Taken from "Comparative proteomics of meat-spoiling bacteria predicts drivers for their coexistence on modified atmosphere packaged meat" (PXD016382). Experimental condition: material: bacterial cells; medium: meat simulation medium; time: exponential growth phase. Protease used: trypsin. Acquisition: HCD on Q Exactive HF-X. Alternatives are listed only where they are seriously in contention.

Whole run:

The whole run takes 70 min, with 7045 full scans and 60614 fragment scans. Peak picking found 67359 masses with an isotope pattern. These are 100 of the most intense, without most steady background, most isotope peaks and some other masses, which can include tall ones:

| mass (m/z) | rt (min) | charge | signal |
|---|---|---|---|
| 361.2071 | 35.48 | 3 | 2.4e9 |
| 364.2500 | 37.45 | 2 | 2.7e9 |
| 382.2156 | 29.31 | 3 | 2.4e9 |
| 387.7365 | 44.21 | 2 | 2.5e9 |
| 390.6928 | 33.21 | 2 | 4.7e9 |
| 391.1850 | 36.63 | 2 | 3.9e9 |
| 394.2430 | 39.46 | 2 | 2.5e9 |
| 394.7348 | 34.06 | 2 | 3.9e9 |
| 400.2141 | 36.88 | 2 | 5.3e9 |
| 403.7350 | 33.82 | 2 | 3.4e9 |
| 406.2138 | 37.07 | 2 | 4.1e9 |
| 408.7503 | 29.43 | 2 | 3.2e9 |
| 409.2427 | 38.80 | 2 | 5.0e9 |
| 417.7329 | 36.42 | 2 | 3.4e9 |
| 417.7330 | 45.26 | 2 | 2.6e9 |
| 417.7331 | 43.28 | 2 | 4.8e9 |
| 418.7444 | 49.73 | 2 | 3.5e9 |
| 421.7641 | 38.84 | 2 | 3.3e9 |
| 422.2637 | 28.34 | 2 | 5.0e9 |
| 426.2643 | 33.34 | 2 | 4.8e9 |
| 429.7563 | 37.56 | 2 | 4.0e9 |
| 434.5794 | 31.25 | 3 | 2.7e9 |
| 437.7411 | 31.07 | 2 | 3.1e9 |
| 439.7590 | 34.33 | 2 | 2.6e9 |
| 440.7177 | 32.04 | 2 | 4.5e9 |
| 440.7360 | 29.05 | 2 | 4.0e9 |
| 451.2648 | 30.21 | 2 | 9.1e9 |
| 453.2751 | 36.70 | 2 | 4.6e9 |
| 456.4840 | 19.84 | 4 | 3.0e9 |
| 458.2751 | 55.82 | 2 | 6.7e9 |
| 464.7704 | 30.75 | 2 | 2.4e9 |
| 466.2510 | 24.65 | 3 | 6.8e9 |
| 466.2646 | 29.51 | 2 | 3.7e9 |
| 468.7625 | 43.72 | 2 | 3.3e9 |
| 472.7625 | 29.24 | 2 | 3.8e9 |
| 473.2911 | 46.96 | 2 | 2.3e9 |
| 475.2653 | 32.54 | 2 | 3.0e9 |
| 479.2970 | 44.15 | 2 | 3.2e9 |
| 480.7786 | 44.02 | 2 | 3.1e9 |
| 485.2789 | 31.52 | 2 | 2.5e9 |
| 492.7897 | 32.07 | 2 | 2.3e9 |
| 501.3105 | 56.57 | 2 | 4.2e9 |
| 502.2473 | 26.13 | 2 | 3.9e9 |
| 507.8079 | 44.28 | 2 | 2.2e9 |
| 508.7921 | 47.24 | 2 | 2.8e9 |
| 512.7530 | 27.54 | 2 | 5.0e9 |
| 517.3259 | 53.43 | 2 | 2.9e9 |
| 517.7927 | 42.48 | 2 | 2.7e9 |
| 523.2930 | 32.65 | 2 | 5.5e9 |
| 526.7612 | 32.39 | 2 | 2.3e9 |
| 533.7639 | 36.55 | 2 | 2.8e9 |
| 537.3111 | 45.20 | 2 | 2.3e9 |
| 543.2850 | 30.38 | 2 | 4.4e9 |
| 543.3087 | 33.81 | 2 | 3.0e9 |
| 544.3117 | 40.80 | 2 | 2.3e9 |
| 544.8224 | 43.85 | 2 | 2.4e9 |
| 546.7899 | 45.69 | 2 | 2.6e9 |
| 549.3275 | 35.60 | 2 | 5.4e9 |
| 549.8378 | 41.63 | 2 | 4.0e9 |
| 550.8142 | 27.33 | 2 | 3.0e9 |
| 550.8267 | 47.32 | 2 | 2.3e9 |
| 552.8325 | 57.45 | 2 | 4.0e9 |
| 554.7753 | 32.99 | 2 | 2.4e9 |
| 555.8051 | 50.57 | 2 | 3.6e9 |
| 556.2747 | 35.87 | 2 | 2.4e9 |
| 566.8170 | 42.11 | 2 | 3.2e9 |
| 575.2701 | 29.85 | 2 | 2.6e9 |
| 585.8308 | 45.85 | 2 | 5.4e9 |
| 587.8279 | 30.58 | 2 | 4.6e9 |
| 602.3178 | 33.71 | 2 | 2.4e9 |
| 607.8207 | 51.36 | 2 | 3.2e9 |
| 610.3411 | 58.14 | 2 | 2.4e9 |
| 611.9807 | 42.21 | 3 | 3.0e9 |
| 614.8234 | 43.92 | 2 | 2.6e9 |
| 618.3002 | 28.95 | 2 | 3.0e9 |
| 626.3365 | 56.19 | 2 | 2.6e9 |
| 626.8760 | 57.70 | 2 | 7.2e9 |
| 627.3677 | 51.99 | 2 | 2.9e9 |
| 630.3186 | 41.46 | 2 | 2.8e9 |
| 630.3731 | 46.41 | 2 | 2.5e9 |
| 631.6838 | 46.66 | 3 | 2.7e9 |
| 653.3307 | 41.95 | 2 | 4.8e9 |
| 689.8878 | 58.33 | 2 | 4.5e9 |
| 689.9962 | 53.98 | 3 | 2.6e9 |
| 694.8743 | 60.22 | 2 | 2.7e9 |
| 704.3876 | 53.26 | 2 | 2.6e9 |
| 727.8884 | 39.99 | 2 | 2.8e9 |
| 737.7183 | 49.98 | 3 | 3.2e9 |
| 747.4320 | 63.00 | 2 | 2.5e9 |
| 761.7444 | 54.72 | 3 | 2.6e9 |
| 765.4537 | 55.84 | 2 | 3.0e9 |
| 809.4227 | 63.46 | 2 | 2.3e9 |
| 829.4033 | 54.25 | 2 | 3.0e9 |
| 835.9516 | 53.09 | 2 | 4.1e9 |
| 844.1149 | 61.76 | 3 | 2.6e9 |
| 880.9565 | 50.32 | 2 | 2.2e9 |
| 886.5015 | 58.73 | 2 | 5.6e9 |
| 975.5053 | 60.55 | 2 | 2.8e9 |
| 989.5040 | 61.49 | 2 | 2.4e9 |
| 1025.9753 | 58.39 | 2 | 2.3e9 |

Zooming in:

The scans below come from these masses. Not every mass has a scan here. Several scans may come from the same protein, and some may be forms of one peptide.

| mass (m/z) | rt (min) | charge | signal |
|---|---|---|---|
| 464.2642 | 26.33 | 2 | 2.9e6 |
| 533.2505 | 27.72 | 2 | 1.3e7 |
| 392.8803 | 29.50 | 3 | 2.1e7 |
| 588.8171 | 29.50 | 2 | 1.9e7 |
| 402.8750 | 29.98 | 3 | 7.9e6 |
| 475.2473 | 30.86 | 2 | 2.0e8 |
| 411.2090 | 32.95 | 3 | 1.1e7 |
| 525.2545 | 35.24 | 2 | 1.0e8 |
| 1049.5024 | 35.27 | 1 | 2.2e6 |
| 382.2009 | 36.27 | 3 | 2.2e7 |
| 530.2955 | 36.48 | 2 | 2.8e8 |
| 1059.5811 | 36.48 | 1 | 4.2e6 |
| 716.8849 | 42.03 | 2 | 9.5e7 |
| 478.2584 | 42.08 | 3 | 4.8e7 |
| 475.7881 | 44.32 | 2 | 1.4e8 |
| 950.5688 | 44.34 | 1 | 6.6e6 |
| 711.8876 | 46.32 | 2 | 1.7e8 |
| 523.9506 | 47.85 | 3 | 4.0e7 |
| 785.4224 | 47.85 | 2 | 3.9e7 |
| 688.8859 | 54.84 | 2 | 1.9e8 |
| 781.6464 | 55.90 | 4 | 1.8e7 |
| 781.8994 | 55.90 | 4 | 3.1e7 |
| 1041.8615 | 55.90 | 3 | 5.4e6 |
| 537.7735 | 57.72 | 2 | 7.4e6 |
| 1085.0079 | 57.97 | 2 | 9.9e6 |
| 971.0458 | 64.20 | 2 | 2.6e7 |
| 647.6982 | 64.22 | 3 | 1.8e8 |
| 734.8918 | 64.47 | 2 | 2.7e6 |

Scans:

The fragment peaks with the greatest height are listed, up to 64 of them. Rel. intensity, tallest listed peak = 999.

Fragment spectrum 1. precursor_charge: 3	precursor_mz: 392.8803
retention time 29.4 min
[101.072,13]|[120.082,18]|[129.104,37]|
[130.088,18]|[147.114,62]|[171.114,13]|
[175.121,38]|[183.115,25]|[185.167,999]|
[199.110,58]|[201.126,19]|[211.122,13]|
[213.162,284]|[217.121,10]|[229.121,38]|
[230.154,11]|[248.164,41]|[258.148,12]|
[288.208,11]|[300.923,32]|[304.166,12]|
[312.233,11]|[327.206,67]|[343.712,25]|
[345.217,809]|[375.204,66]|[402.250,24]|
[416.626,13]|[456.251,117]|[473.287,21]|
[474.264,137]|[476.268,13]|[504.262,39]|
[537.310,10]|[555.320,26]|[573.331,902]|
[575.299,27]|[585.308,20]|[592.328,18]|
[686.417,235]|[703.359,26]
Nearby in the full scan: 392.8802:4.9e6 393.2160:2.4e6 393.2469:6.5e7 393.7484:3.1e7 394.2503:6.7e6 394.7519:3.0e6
What each peak is:
175.121	y1
304.166	y2
375.204	y3
504.262	b4
575.299	b5
703.359	b6
585.308	y5-NH3
211.122	b2-NH3
476.268	a4
101.072	immonium Q
120.082	immonium F
Candidates, best first:
1. ARFEAQVAER | 0.90
Protein: Lysine--tRNA ligase (lysS, A0ABP2BCA6)

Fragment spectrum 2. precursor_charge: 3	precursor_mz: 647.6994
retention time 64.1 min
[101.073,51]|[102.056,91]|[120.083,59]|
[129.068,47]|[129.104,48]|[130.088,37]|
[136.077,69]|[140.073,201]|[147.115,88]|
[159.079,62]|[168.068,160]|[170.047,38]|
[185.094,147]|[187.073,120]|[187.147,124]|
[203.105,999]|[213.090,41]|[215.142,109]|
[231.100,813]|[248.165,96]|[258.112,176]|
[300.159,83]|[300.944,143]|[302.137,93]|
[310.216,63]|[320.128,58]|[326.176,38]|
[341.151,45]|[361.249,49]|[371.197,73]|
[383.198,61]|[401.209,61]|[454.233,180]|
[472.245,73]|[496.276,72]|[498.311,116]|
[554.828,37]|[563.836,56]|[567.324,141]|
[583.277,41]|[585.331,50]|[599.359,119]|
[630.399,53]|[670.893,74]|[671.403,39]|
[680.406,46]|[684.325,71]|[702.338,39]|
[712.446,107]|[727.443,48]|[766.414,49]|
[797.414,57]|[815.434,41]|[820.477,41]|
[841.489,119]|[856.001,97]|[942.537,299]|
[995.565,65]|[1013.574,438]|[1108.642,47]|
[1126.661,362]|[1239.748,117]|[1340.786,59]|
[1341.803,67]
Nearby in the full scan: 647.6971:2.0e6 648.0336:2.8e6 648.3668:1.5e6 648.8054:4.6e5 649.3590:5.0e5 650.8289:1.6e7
What each peak is:
147.115	y1
248.165	y2
361.249	y3
498.311	y4
599.359	y5
712.446	y6
841.489	y7
942.537	y8
1013.574	y9
1126.661	y10
563.836	y10++
1239.748	y11
1340.786	y12
727.443	y13++
820.477	y15++
856.001	y16++
231.100	b2
302.137	b3
702.338	b7
129.104	y1-H2O
130.088	y1-NH3
995.565	y9-H2O
1108.642	y10-H2O
554.828	y10-H2O++
213.090	b2-H2O
341.151	b4-H2O
583.277	b6-H2O
684.325	b7-H2O
797.414	b8-H2O
203.105	a2
101.073	AG-CO internal
129.068	AG internal
159.079	GE-CO internal
187.073	GE internal
187.147	LT-CO internal
215.142	LT internal
258.112	EAG internal
300.159	GEL internal
371.197	AGEL internal
401.209	GELT internal
102.056	immonium E
Candidates, best first:
1. TEAGELTILATELTHLTK | 0.99
Protein: Lysine--tRNA ligase (lysS, A0ABP2BCA6)

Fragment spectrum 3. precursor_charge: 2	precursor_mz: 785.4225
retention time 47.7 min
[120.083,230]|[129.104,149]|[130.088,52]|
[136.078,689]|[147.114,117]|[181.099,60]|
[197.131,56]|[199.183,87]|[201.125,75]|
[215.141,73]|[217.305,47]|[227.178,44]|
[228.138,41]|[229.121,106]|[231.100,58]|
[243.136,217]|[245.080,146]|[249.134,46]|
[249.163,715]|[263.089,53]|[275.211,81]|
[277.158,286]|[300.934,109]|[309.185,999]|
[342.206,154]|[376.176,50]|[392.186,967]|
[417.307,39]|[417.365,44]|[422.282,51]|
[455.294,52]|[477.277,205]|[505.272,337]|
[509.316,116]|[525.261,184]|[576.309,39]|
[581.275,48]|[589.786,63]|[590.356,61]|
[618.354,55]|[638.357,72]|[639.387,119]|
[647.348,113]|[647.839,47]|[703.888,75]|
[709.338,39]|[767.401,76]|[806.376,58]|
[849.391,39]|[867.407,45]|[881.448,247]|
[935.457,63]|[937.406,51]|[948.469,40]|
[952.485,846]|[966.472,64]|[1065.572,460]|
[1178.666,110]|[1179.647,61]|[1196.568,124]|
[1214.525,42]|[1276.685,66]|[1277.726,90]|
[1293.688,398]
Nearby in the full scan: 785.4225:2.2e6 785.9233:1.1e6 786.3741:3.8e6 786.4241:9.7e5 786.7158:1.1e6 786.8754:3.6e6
What each peak is:
147.114	y1
275.211	y2
422.282	y3
509.316	y4
638.357	y5
767.401	y6
881.448	y7
952.485	y8
1065.572	y9
1178.666	y10
1293.688	y11
647.348	y11++
703.888	y12++
277.158	b2
392.186	b3
505.272	b4
618.354	b5
129.104	y1-H2O
130.088	y1-NH3
935.457	y8-NH3
249.163	a2
477.277	a4
199.183	LI-CO internal
201.125	LD-CO internal
227.178	LI internal
229.121	LD internal
342.206	LDL internal
455.294	LDLI internal
120.083	immonium F
136.078	immonium Y
Candidates, best first:
1. YLDLIANEESFKK | 0.99
Protein: Lysine--tRNA ligase (lysS, A0ABP2BCA6)
Probably mixed in: EGGHTVGAGTVTEIED [z=2] - y2 263.089, y3 376.176, b6 581.275, b8 709.338, b10 867.407, b11 966.472, b13 1196.568

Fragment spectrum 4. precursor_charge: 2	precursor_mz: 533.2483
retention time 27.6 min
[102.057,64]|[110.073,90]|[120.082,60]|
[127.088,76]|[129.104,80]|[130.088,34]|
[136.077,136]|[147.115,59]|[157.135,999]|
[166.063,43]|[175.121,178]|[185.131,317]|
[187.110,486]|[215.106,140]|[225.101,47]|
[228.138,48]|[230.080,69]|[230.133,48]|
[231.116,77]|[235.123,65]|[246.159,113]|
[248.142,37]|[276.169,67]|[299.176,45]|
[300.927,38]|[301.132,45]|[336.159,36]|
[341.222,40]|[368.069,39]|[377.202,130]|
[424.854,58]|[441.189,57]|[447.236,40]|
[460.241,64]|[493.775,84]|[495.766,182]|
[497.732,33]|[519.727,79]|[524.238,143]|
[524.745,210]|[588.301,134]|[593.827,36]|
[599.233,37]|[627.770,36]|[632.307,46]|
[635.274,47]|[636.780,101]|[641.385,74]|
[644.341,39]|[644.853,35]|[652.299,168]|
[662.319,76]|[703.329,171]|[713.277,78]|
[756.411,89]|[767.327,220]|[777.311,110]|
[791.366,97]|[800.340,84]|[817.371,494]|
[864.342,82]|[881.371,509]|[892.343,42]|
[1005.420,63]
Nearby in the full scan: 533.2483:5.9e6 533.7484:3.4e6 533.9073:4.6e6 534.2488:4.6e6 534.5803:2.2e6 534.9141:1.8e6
What each peak is:
175.121	y1
246.159	y2
377.202	y3
524.238	y4
652.299	y5
767.327	y6
881.371	y7
441.189	y7++
497.732	y8++
185.131	b2
299.176	b3
460.241	y4-CH4SO
588.301	y5-CH4SO
635.274	y5-NH3
703.329	y6-CH4SO
817.371	y7-CH4SO
864.342	y7-NH3
157.135	a2
228.138	LN internal
230.080	ND internal
Candidates, best first:
1. ALNDQM(ox)MAR | 0.85
Protein: Lysine--tRNA ligase (lysS, A0ABP2BCA6)

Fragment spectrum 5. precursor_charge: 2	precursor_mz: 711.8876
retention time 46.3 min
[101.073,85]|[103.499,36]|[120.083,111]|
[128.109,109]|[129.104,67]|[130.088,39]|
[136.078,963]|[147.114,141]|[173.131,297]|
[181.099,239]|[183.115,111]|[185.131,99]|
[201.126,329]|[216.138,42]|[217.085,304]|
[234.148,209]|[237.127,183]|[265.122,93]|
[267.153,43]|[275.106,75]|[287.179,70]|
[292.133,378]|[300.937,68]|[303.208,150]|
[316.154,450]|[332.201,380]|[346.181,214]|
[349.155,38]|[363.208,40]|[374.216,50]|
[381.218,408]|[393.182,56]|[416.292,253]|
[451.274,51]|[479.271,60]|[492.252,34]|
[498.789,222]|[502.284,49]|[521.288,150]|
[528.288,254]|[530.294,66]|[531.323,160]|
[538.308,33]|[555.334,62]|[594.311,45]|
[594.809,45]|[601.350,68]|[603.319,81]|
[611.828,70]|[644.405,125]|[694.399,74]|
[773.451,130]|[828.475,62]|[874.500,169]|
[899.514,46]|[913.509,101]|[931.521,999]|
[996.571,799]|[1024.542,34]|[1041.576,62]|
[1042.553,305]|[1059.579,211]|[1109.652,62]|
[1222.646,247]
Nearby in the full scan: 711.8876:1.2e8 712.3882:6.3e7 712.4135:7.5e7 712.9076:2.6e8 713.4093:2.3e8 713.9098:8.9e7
What each peak is:
147.114	y1
303.208	y3
416.292	y4
531.323	y5
644.405	y6
773.451	y7
874.500	y8
931.521	y9
1059.579	y10
530.294	y10++
1222.646	y11
611.828	y11++
201.126	b2
492.252	b4
129.104	y1-H2O
130.088	y1-NH3
913.509	y9-H2O
1041.576	y10-H2O
1042.553	y10-NH3
521.288	y10-H2O++
603.319	y11-NH3++
183.115	b2-H2O
346.181	b3-H2O
173.131	a2
237.127	TY-CO internal
265.122	TY internal
292.133	YQ internal
349.155	YQG internal
393.182	TYQ internal
101.073	immonium Q
136.078	immonium Y
Candidates, best first:
1. VTYQGTEIDLGVK | 0.99
Protein: Lysine--tRNA ligase (lysS, A0ABP2BCA6)

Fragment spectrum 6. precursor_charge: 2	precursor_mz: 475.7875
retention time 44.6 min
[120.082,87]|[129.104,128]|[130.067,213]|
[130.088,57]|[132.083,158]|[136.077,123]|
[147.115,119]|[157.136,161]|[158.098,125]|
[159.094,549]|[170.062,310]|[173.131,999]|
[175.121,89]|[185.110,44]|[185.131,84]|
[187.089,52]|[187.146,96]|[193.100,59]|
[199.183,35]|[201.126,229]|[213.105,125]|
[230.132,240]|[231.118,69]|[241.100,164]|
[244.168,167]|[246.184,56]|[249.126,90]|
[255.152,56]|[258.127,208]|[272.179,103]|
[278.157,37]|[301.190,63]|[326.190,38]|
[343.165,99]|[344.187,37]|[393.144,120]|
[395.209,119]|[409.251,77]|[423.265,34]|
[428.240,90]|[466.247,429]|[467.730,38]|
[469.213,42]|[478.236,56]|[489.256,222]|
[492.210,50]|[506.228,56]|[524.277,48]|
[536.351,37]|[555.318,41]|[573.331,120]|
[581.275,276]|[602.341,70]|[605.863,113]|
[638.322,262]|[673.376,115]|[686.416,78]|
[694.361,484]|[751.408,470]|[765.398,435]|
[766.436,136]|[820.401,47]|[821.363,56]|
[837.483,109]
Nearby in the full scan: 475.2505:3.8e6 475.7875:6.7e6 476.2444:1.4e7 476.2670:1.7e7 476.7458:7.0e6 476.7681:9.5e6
What each peak is:
147.115	y1
423.265	y3
536.351	y4
837.483	y7
185.131	b2
129.104	y1-H2O
130.088	y1-NH3
157.136	a2
136.077	immonium Y
Candidates, best first:
1. IATELYLK | 0.90
Protein: Lysine--tRNA ligase (lysS, A0ABP2BCA6)
Probably mixed in: WALDAGYR [z=2] - y1 175.121, b2 258.127, y3 395.209, y4 466.247, y5 581.275, y6 694.361, y7 765.398

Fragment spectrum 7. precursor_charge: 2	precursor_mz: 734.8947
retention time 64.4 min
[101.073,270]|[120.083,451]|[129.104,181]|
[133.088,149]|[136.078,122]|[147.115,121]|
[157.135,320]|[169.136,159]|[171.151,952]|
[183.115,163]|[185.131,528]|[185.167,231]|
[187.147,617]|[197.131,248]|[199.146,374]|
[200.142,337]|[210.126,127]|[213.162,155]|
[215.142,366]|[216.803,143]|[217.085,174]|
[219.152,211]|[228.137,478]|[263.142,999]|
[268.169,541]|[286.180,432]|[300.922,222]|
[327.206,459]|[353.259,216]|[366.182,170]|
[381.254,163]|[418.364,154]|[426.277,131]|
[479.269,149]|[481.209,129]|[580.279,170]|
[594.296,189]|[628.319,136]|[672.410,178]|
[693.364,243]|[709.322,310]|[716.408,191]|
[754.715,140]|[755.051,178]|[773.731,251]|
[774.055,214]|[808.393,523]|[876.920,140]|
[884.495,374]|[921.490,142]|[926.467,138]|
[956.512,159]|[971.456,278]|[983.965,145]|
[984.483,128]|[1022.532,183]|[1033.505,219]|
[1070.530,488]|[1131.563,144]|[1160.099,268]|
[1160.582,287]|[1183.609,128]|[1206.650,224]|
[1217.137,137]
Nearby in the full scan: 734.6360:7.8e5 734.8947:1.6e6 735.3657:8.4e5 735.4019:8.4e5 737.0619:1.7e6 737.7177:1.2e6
What each peak is:
263.142	y2
628.319	y5
971.456	y8
1070.530	y9
1183.609	y10
185.131	b2
286.180	b3
1206.650	b11
268.169	b3-H2O
381.254	b4-H2O
157.135	a2
366.182	DLH internal
479.269	DLHL internal
481.209	DDLH internal
120.083	immonium F
Candidates, best first:
1. LATIVDDLHLDPF | 0.99
Protein: Lysine--tRNA ligase (lysS, A0ABP2BCA6)

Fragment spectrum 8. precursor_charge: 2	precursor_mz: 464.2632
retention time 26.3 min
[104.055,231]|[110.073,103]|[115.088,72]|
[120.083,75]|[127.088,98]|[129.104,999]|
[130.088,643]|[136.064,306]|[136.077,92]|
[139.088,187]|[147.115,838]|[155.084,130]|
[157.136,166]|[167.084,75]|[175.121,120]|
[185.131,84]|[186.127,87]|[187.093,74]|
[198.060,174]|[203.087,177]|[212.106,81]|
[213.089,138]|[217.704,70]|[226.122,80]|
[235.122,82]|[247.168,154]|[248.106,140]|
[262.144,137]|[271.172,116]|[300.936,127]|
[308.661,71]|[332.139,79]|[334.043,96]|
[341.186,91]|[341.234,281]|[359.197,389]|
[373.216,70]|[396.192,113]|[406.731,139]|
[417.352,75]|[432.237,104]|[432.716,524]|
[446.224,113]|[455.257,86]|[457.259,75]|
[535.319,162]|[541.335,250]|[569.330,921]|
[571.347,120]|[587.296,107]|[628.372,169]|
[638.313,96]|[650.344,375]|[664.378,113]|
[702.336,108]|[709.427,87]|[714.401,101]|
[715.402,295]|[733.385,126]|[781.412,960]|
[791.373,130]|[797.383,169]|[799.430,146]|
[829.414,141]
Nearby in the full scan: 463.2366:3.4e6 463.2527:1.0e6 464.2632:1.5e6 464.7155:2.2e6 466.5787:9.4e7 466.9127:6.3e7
What each peak is:
147.115	y1
262.144	y2
359.197	y3
587.296	y5
185.131	b2
341.234	b3
569.330	b5
781.412	b7
129.104	y1-H2O
130.088	y1-NH3
341.186	y3-H2O
157.136	a2
541.335	a5
455.257	precursor-H2O++
104.055	immonium M
Candidates, best first:
1. ALRPMPDK | 0.98
Protein: Lysine--tRNA ligase (lysS, A0ABP2BCA6)

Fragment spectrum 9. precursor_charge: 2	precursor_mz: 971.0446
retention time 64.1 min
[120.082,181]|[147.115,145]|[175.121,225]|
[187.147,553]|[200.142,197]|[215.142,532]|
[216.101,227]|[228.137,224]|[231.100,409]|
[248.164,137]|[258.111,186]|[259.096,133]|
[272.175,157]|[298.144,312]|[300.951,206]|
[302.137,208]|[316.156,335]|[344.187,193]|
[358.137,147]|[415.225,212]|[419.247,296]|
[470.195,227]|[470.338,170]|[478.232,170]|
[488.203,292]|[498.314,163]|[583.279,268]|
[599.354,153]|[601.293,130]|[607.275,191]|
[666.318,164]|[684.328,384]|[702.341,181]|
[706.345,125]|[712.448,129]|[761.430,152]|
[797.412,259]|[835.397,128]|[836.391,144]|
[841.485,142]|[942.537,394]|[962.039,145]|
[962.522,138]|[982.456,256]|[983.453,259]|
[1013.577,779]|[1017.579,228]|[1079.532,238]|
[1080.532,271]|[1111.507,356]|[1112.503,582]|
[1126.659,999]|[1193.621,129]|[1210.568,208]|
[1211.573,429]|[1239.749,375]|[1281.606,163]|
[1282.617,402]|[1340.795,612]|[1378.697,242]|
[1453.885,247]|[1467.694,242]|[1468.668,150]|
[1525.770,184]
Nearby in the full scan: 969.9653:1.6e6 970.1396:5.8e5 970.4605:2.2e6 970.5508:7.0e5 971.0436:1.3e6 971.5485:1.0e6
The same neutral mass as scan 2, in a different charge state and at about the same time. Shared peaks include scan 2's y5, y6, y7, y8, y9, y10, y11 and y12.
What each peak is:
147.115	y1
248.164	y2
498.314	y4
599.354	y5
712.448	y6
841.485	y7
942.537	y8
1013.577	y9
1126.659	y10
1239.749	y11
1340.795	y12
1453.885	y13
231.100	b2
302.137	b3
488.203	b5
601.293	b6
702.341	b7
470.195	b5-H2O
583.279	b6-H2O
684.328	b7-H2O
797.412	b8-H2O
962.039	precursor-H2O++
962.522	precursor-NH3++
258.111	EAG internal
415.225	LATE internal
Candidates, best first:
1. TEAGELTILATELTHLTK | 0.99
Protein: Lysine--tRNA ligase (lysS, A0ABP2BCA6)
Probably mixed in: TLEEGQAVEFEVETSDR [z=2] - y1 175.121, b2 215.142, b3 344.187, y4 478.232, y5 607.275, y6 706.345, y8 982.456, y9 1111.507, y10 1210.568, y11 1281.606

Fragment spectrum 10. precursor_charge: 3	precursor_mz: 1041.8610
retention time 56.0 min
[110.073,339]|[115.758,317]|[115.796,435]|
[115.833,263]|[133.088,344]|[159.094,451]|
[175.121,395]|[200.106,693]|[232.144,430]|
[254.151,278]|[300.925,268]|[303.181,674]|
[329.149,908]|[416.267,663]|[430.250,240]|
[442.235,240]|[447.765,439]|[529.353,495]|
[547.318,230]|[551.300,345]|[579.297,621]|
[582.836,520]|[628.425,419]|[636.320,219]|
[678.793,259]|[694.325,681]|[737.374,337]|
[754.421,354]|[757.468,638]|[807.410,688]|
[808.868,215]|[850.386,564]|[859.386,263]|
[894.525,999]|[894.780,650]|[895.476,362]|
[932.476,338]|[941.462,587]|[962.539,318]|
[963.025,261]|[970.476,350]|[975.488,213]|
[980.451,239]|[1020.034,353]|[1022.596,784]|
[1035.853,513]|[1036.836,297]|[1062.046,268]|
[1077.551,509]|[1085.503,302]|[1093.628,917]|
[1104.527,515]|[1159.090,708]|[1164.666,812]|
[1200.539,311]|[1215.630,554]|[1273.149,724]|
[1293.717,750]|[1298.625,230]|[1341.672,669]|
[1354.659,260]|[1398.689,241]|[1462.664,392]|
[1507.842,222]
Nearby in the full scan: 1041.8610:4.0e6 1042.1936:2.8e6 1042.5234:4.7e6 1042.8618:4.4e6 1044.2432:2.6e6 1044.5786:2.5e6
What each peak is:
175.121	y1
232.144	y2
303.181	y3
416.267	y4
529.353	y5
628.425	y6
757.468	y7
894.525	y8
447.765	y8++
1022.596	y9
1093.628	y10
547.318	y10++
1164.666	y11
582.836	y11++
1293.717	y12
1507.842	y14
754.421	y14++
1020.034	y19++
1077.551	y20++
1159.090	y21++
1215.630	y22++
1273.149	y23++
1341.672	y24++
932.476	y25+++
975.488	y26+++
200.106	b2
329.149	b3
442.235	b4
579.297	b5
694.325	b6
807.410	b7
970.476	b8
1085.503	b9
1200.539	b10
808.868	b14++
859.386	b15++
980.451	b17++
1354.659	b24++
678.793	b12-H2O++
850.386	b15-H2O++
551.300	a5
1035.853	precursor-H2O+++
110.073	immonium H
Candidates, best first:
1. AQELHDLYDDSSLETLEAAQHEVIIAGR | 0.99
Protein: Lysine--tRNA ligase (lysS, A0ABP2BCA6)

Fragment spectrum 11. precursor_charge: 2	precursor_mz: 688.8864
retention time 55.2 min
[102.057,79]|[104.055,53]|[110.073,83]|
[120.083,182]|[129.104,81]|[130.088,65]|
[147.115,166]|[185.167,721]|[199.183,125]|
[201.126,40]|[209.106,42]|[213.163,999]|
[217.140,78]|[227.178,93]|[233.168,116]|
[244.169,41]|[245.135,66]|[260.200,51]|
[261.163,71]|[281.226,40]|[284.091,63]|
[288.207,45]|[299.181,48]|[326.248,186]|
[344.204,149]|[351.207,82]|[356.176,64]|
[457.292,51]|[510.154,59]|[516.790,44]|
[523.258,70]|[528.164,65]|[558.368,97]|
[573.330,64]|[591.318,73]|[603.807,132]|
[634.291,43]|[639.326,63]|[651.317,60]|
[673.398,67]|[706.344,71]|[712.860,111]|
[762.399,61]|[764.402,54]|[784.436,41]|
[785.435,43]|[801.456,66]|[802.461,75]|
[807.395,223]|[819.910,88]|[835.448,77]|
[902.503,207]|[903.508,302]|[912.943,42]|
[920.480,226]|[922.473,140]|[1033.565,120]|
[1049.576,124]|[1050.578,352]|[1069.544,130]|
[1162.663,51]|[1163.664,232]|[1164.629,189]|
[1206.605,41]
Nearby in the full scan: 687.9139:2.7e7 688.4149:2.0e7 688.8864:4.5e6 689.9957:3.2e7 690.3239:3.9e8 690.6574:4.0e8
What each peak is:
288.207	y2
591.318	y5
706.344	y6
807.395	y7
920.480	y8
1033.565	y9
213.163	b2
344.204	b3
457.292	b4
185.167	a2
104.055	immonium M
Candidates, best first:
1. LVMLLTDSDTIR | 0.99
Protein: Lysine--tRNA ligase (lysS, A0ABP2BCA6)

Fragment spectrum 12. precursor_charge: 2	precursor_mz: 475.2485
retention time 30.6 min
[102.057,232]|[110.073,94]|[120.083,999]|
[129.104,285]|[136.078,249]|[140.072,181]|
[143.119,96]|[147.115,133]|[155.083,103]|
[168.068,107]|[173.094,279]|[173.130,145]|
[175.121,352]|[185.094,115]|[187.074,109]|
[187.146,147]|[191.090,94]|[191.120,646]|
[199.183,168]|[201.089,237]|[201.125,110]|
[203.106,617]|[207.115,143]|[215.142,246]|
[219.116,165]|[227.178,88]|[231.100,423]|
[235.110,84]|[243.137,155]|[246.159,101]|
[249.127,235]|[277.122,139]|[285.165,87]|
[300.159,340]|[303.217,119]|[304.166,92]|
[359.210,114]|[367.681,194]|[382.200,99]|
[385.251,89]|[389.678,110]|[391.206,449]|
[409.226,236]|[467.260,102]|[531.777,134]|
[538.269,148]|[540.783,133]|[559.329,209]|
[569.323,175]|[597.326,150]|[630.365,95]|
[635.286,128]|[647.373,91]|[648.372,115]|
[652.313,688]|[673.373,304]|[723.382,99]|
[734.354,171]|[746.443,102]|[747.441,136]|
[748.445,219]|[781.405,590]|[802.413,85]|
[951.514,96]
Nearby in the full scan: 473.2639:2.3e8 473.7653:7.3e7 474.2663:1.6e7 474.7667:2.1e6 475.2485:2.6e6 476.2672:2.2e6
Compared with scan 1, this peptide measures about 227.14 Da lighter. Recurring here: that scan's y1 and y2. Moved by the same mass: that scan's b4 to 277.122 (b2 here).
What each peak is:
175.121	y1
304.166	y2
673.373	y6
802.413	y7
277.122	b2
249.127	a2
102.057	immonium E
120.083	immonium F
Candidates, best first:
1. FEAQVAER | 0.95
Protein: Lysine--tRNA ligase (lysS, A0ABP2BCA6)

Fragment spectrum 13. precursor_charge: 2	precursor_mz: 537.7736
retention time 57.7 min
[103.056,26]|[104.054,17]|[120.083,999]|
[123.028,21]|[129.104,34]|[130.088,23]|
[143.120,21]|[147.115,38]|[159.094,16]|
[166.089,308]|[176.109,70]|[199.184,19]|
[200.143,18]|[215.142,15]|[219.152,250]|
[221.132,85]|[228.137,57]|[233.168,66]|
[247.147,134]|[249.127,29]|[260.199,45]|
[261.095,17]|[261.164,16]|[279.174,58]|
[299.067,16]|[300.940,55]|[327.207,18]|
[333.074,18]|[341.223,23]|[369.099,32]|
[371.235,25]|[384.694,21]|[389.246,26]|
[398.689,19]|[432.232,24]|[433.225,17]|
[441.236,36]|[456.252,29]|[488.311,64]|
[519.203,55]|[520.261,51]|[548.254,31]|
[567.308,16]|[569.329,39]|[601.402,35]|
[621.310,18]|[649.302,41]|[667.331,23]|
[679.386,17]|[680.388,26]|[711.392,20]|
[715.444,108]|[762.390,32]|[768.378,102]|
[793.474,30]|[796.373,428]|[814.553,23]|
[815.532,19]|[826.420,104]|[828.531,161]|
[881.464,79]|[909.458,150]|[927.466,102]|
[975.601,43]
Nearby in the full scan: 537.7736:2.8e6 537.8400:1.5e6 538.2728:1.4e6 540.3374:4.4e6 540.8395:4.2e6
What each peak is:
166.089	y1
279.174	y2
711.392	y5
826.420	y6
927.466	y7
249.127	b2
520.261	b4
667.331	b5
796.373	b6
398.689	b6++
909.458	b7
261.164	y2-H2O
221.132	a2
768.378	a6
881.464	a7
433.225	RFE internal
548.254	DRFE internal
120.083	immonium F
Candidates, best first:
1. FTDRFELF | 0.99
Protein: Lysine--tRNA ligase (lysS, A0ABP2BCA6)

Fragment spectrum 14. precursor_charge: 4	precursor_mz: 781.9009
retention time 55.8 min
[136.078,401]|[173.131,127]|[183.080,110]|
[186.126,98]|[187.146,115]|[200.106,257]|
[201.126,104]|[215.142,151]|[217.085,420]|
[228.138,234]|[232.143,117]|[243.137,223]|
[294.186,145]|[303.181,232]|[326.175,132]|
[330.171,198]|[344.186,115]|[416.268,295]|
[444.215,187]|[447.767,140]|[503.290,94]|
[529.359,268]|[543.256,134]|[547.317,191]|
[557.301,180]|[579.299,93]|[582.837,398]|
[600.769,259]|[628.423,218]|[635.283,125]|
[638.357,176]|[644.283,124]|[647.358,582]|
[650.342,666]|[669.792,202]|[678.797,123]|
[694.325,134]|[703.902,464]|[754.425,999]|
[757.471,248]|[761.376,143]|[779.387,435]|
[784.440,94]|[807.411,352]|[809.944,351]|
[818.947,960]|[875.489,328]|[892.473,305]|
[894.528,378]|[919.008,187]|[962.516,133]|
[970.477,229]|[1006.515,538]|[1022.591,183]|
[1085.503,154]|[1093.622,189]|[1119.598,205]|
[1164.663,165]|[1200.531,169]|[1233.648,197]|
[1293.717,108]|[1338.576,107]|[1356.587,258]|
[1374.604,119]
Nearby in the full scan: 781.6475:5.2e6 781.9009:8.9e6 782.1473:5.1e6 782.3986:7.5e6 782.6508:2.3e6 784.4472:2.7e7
What each peak is:
232.143	y2
303.181	y3
416.268	y4
628.423	y6
757.471	y7
894.528	y8
447.767	y8++
1022.591	y9
1093.622	y10
547.317	y10++
1164.663	y11
582.837	y11++
1293.717	y12
647.358	y12++
703.902	y13++
754.425	y14++
503.290	y14+++
818.947	y15++
875.489	y16++
919.008	y17++
962.516	y18++
200.106	b2
579.299	b5
694.325	b6
807.411	b7
970.477	b8
1085.503	b9
543.256	b9++
1200.531	b10
600.769	b10++
644.283	b11++
1374.604	b12
638.357	y12-H2O++
809.944	y15-H2O++
183.080	b2-NH3
635.283	b11-H2O++
1356.587	b12-H2O
678.797	b12-H2O++
173.131	SL-CO internal
187.146	TL-CO internal
201.126	SL internal
215.142	TL internal
243.137	EL internal
326.175	LET-H2O internal
330.171	SLE internal
344.186	LET internal
136.078	immonium Y
Candidates, best first:
1. AQELHDLYDDSSLETLEAAQHEVIIAGR as its M+1 isotope | 0.99
Protein: Lysine--tRNA ligase (lysS, A0ABP2BCA6)

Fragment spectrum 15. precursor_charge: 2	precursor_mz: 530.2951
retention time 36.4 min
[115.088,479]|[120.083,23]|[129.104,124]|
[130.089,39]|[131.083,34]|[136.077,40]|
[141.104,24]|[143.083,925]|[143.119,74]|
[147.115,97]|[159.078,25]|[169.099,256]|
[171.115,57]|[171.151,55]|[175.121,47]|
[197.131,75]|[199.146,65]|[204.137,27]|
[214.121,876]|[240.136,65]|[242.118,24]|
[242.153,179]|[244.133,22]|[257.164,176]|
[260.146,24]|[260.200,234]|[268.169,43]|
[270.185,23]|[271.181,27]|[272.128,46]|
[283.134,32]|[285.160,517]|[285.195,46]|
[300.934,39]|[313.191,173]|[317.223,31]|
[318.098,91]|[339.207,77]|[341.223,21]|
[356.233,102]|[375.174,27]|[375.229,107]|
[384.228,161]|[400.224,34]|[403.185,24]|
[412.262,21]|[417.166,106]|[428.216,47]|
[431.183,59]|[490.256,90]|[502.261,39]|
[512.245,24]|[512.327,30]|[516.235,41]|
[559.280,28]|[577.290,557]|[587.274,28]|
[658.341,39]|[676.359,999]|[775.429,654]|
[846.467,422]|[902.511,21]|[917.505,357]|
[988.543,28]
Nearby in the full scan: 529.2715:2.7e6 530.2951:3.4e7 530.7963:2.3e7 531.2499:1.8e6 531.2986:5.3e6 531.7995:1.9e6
What each peak is:
147.115	y1
260.200	y2
375.229	y3
490.256	y4
577.290	y5
676.359	y6
775.429	y7
846.467	y8
917.505	y9
988.543	y10
143.083	b2
214.121	b3
285.160	b4
384.228	b5
129.104	y1-H2O
130.089	y1-NH3
559.280	y5-H2O
115.088	a2
257.164	a4
356.233	a5
143.119	AV-CO internal
171.115	AV internal
171.151	VV-CO internal
199.146	VV internal
242.153	AAV internal
270.185	AVV internal
313.191	AAAV internal
318.098	SDD internal
341.223	AAVV internal
417.166	VSDD internal
431.183	SDDL internal
Candidates, best first:
1. AAAAVVSDDLK | 0.99
Protein: Lysine--tRNA ligase (lysS, A0ABP2BCA6)

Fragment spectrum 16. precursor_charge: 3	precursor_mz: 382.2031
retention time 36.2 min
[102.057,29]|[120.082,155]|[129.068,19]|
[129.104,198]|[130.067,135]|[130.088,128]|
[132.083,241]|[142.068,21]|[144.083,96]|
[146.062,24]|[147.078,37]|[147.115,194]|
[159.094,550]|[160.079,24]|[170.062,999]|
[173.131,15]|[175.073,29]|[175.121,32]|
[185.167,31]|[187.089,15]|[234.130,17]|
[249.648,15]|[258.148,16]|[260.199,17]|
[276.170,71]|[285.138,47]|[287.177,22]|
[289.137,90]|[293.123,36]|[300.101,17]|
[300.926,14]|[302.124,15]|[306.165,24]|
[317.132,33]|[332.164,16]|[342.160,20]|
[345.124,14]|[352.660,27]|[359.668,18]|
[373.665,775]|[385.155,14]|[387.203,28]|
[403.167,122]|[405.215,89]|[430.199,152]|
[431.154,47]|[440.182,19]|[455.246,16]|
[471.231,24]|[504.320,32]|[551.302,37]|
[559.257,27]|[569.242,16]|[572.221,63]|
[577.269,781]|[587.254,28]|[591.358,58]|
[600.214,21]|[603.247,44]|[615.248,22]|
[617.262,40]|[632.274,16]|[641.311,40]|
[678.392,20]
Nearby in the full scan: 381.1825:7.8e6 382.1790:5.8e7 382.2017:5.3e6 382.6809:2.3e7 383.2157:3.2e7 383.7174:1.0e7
What each peak is:
175.121	y1
276.170	y2
405.215	y3
285.138	b2
342.160	b3
455.246	b4
641.311	b6
387.203	y3-H2O
102.057	immonium E
120.082	immonium F
Candidates, best first:
1. FHGIADVETR | 0.90
Protein: Lysine--tRNA ligase (lysS, A0ABP2BCA6)

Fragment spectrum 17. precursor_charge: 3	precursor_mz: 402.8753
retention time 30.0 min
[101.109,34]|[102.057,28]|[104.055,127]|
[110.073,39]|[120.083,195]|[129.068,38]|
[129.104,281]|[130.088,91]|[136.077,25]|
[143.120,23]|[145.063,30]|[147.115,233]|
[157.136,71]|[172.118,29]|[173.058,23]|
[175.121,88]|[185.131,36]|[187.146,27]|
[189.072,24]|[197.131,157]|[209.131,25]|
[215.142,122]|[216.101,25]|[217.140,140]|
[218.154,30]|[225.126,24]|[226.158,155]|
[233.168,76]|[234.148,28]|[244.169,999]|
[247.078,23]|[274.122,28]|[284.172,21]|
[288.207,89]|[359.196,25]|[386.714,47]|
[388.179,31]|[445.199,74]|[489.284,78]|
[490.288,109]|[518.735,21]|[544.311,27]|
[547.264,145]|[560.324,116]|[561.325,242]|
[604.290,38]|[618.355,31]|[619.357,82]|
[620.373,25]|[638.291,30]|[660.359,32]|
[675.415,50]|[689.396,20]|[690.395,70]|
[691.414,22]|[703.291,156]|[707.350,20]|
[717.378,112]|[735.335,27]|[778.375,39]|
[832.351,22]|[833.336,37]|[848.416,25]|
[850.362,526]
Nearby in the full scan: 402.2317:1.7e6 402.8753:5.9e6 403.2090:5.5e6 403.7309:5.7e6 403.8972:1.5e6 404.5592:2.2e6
What each peak is:
147.115	y1
244.169	y2
359.196	y3
547.264	y5
660.359	b5
717.378	b6
848.416	b7
129.104	y1-H2O
130.088	y1-NH3
226.158	y2-H2O
233.168	a2
101.109	immonium K
102.057	immonium E
104.055	immonium M
120.083	immonium F
Candidates, best first:
1. IFRNEGMDPK | 0.99
Protein: Lysine--tRNA ligase (lysS, A0ABP2BCA6)

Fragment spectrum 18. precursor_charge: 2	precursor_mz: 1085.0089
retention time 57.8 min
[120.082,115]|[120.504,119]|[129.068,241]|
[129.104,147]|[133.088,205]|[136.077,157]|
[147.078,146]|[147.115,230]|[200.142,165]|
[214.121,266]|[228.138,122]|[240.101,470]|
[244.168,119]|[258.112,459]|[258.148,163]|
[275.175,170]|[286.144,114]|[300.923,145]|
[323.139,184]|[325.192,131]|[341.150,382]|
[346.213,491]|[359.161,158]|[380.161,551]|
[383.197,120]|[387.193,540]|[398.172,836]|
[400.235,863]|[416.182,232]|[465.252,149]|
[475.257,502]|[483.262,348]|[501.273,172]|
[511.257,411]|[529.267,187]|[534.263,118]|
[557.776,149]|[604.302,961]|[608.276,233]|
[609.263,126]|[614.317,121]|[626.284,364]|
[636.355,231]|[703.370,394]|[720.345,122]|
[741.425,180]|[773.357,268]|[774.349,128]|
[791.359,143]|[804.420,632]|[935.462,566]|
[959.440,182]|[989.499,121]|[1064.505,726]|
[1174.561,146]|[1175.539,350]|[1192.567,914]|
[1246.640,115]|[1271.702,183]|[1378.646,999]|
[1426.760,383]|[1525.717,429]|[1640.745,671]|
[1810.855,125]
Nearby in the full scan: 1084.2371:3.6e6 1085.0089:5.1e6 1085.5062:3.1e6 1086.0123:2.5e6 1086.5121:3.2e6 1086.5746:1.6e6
What each peak is:
147.115	y1
275.175	y2
346.213	y3
475.257	y4
604.302	y5
703.370	y6
804.420	y7
935.462	y8
1064.505	y9
1192.567	y10
1378.646	y11
1525.717	y12
1640.745	y13
1810.855	y15
258.112	b2
359.161	b3
416.182	b4
529.267	b5
791.359	b7
129.104	y1-H2O
258.148	y2-NH3
1174.561	y10-H2O
1175.539	y10-NH3
240.101	b2-H2O
341.150	b3-H2O
398.172	b4-H2O
511.257	b5-H2O
626.284	b6-H2O
773.357	b7-H2O
959.440	b8-H2O
501.273	a5
286.144	GID internal
387.193	TGID internal
120.082	immonium F
Candidates, best first:
1. EQTGIDFWQEMTVEEAQK | 0.99
Protein: Lysine--tRNA ligase (lysS, A0ABP2BCA6)

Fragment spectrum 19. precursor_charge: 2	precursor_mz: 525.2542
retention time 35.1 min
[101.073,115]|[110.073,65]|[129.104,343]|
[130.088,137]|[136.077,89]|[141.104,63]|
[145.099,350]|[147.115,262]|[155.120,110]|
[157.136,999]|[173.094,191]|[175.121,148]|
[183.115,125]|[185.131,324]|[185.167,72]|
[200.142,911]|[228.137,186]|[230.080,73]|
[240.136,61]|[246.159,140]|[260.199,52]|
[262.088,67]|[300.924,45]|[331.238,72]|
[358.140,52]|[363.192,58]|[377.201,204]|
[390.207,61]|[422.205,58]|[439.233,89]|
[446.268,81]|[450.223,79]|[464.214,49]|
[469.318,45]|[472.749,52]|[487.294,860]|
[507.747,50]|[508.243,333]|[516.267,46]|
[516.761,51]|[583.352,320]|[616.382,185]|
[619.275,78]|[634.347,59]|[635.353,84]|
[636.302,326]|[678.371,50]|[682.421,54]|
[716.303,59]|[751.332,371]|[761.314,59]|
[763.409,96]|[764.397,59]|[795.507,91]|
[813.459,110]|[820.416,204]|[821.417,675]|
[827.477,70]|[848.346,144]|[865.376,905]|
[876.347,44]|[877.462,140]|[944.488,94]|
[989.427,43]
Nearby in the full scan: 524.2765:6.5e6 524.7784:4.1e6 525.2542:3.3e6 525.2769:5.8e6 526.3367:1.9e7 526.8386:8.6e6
Relative to scan 4, this peptide measures about 15.99 Da lighter. The peaks in common include that scan's b2, y1, y2 and y3. Moved by the same mass: scan 4's y4 to 508.243, y5 to 636.302, y6 to 751.332, y7 to 865.376.
What each peak is:
175.121	y1
246.159	y2
377.201	y3
508.243	y4
636.302	y5
751.332	y6
865.376	y7
185.131	b2
619.275	y5-NH3
848.346	y7-NH3
157.136	a2
358.140	NDQ internal
101.073	immonium Q
Candidates, best first:
1. ALNDQMMAR | 0.99
Protein: Lysine--tRNA ligase (lysS, A0ABP2BCA6)
Probably mixed in: NIGEALSSEK [z=2] - y1 147.115, b2 228.137, y3 363.192, y4 450.223, y6 634.347, y8 820.416

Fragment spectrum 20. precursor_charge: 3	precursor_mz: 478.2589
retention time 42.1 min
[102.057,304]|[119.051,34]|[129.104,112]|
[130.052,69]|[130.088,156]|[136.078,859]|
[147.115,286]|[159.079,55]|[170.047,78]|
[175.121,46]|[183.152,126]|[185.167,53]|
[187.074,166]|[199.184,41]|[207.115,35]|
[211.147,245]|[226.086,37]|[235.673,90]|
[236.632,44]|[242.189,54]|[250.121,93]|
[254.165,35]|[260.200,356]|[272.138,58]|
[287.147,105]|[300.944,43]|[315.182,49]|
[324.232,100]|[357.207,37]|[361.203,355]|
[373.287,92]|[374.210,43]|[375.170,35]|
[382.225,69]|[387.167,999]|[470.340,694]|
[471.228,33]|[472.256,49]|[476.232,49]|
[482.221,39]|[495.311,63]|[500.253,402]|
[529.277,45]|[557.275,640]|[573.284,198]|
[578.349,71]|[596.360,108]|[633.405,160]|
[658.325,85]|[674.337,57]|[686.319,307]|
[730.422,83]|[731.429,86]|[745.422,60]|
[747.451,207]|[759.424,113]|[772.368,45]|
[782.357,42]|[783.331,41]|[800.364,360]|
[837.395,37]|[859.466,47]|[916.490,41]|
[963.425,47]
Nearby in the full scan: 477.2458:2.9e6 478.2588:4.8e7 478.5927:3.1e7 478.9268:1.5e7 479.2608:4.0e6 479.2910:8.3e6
What each peak is:
147.115	y1
260.200	y2
373.287	y3
470.340	y4
235.673	y4++
633.405	y5
747.451	y6
272.138	b2
387.167	b3
500.253	b4
557.275	b5
686.319	b6
800.364	b7
963.425	b8
482.221	b8++
129.104	y1-H2O
130.088	y1-NH3
242.189	y2-H2O
730.422	y6-NH3
859.466	y7-NH3
916.490	y8-NH3
782.357	b7-H2O
783.331	b7-NH3
529.277	a5
658.325	a6
772.368	a7
472.256	precursor-H2O+++
159.079	GE-CO internal
183.152	PI-CO internal
187.074	GE internal
211.147	PI internal
324.232	PII internal
374.210	YPI internal
375.170	NYP internal
102.057	immonium E
136.078	immonium Y
Candidates, best first:
1. RDDLGENYPIIK | 0.99
Protein: Lysine--tRNA ligase (lysS, A0ABP2BCA6)

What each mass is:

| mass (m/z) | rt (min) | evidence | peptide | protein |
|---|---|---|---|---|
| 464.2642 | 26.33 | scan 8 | ALRPMPDK | lysS |
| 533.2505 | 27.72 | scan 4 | ALNDQM(ox)MAR | lysS |
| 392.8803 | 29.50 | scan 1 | ARFEAQVAER | lysS |
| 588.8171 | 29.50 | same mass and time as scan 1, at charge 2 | ARFEAQVAER | lysS |
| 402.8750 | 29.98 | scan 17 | IFRNEGMDPK | lysS |
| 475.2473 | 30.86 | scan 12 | FEAQVAER | lysS |
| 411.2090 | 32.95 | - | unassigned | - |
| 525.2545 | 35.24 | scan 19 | ALNDQMMAR | lysS |
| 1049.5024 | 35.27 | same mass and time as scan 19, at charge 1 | ALNDQMMAR | lysS |
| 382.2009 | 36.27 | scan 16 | FHGIADVETR | lysS |
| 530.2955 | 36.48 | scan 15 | AAAAVVSDDLK | lysS |
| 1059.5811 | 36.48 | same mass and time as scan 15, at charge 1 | AAAAVVSDDLK | lysS |
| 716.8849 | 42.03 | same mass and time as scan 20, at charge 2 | RDDLGENYPIIK | lysS |
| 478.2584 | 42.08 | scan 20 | RDDLGENYPIIK | lysS |
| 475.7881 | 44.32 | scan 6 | IATELYLK | lysS |
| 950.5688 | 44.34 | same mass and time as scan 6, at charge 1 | IATELYLK | lysS |
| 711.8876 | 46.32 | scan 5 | VTYQGTEIDLGVK | lysS |
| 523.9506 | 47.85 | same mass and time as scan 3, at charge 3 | YLDLIANEESFKK | lysS |
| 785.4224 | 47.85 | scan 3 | YLDLIANEESFKK | lysS |
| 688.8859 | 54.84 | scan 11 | LVMLLTDSDTIR | lysS |
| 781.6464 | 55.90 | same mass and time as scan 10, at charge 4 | AQELHDLYDDSSLETLEAAQHEVIIAGR | lysS |
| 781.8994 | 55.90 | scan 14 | AQELHDLYDDSSLETLEAAQHEVIIAGR as its M+1 isotope | lysS |
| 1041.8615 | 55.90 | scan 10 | AQELHDLYDDSSLETLEAAQHEVIIAGR | lysS |
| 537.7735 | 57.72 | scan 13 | FTDRFELF | lysS |
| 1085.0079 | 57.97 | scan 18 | EQTGIDFWQEMTVEEAQK | lysS |
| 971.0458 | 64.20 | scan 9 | TEAGELTILATELTHLTK | lysS |
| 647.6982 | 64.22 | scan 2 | TEAGELTILATELTHLTK | lysS |
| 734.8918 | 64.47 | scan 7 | LATIVDDLHLDPF | lysS |

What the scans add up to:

- Scans 1, 2, 3, 4, 5, 6, 7, 8, 9, 10, 11, 12, 13, 14, 15, 16, 17, 18, 19 and 20: 17 peptides of Lysine--tRNA ligase (lysS, A0ABP2BCA6). These scans cover residues 14-22, 26-38, 48-75, 103-114, 131-166, 171-183, 238-245, 261-270, 300-323, 335-352, 409-416, 437-446 and 481-492 of its 501 residues.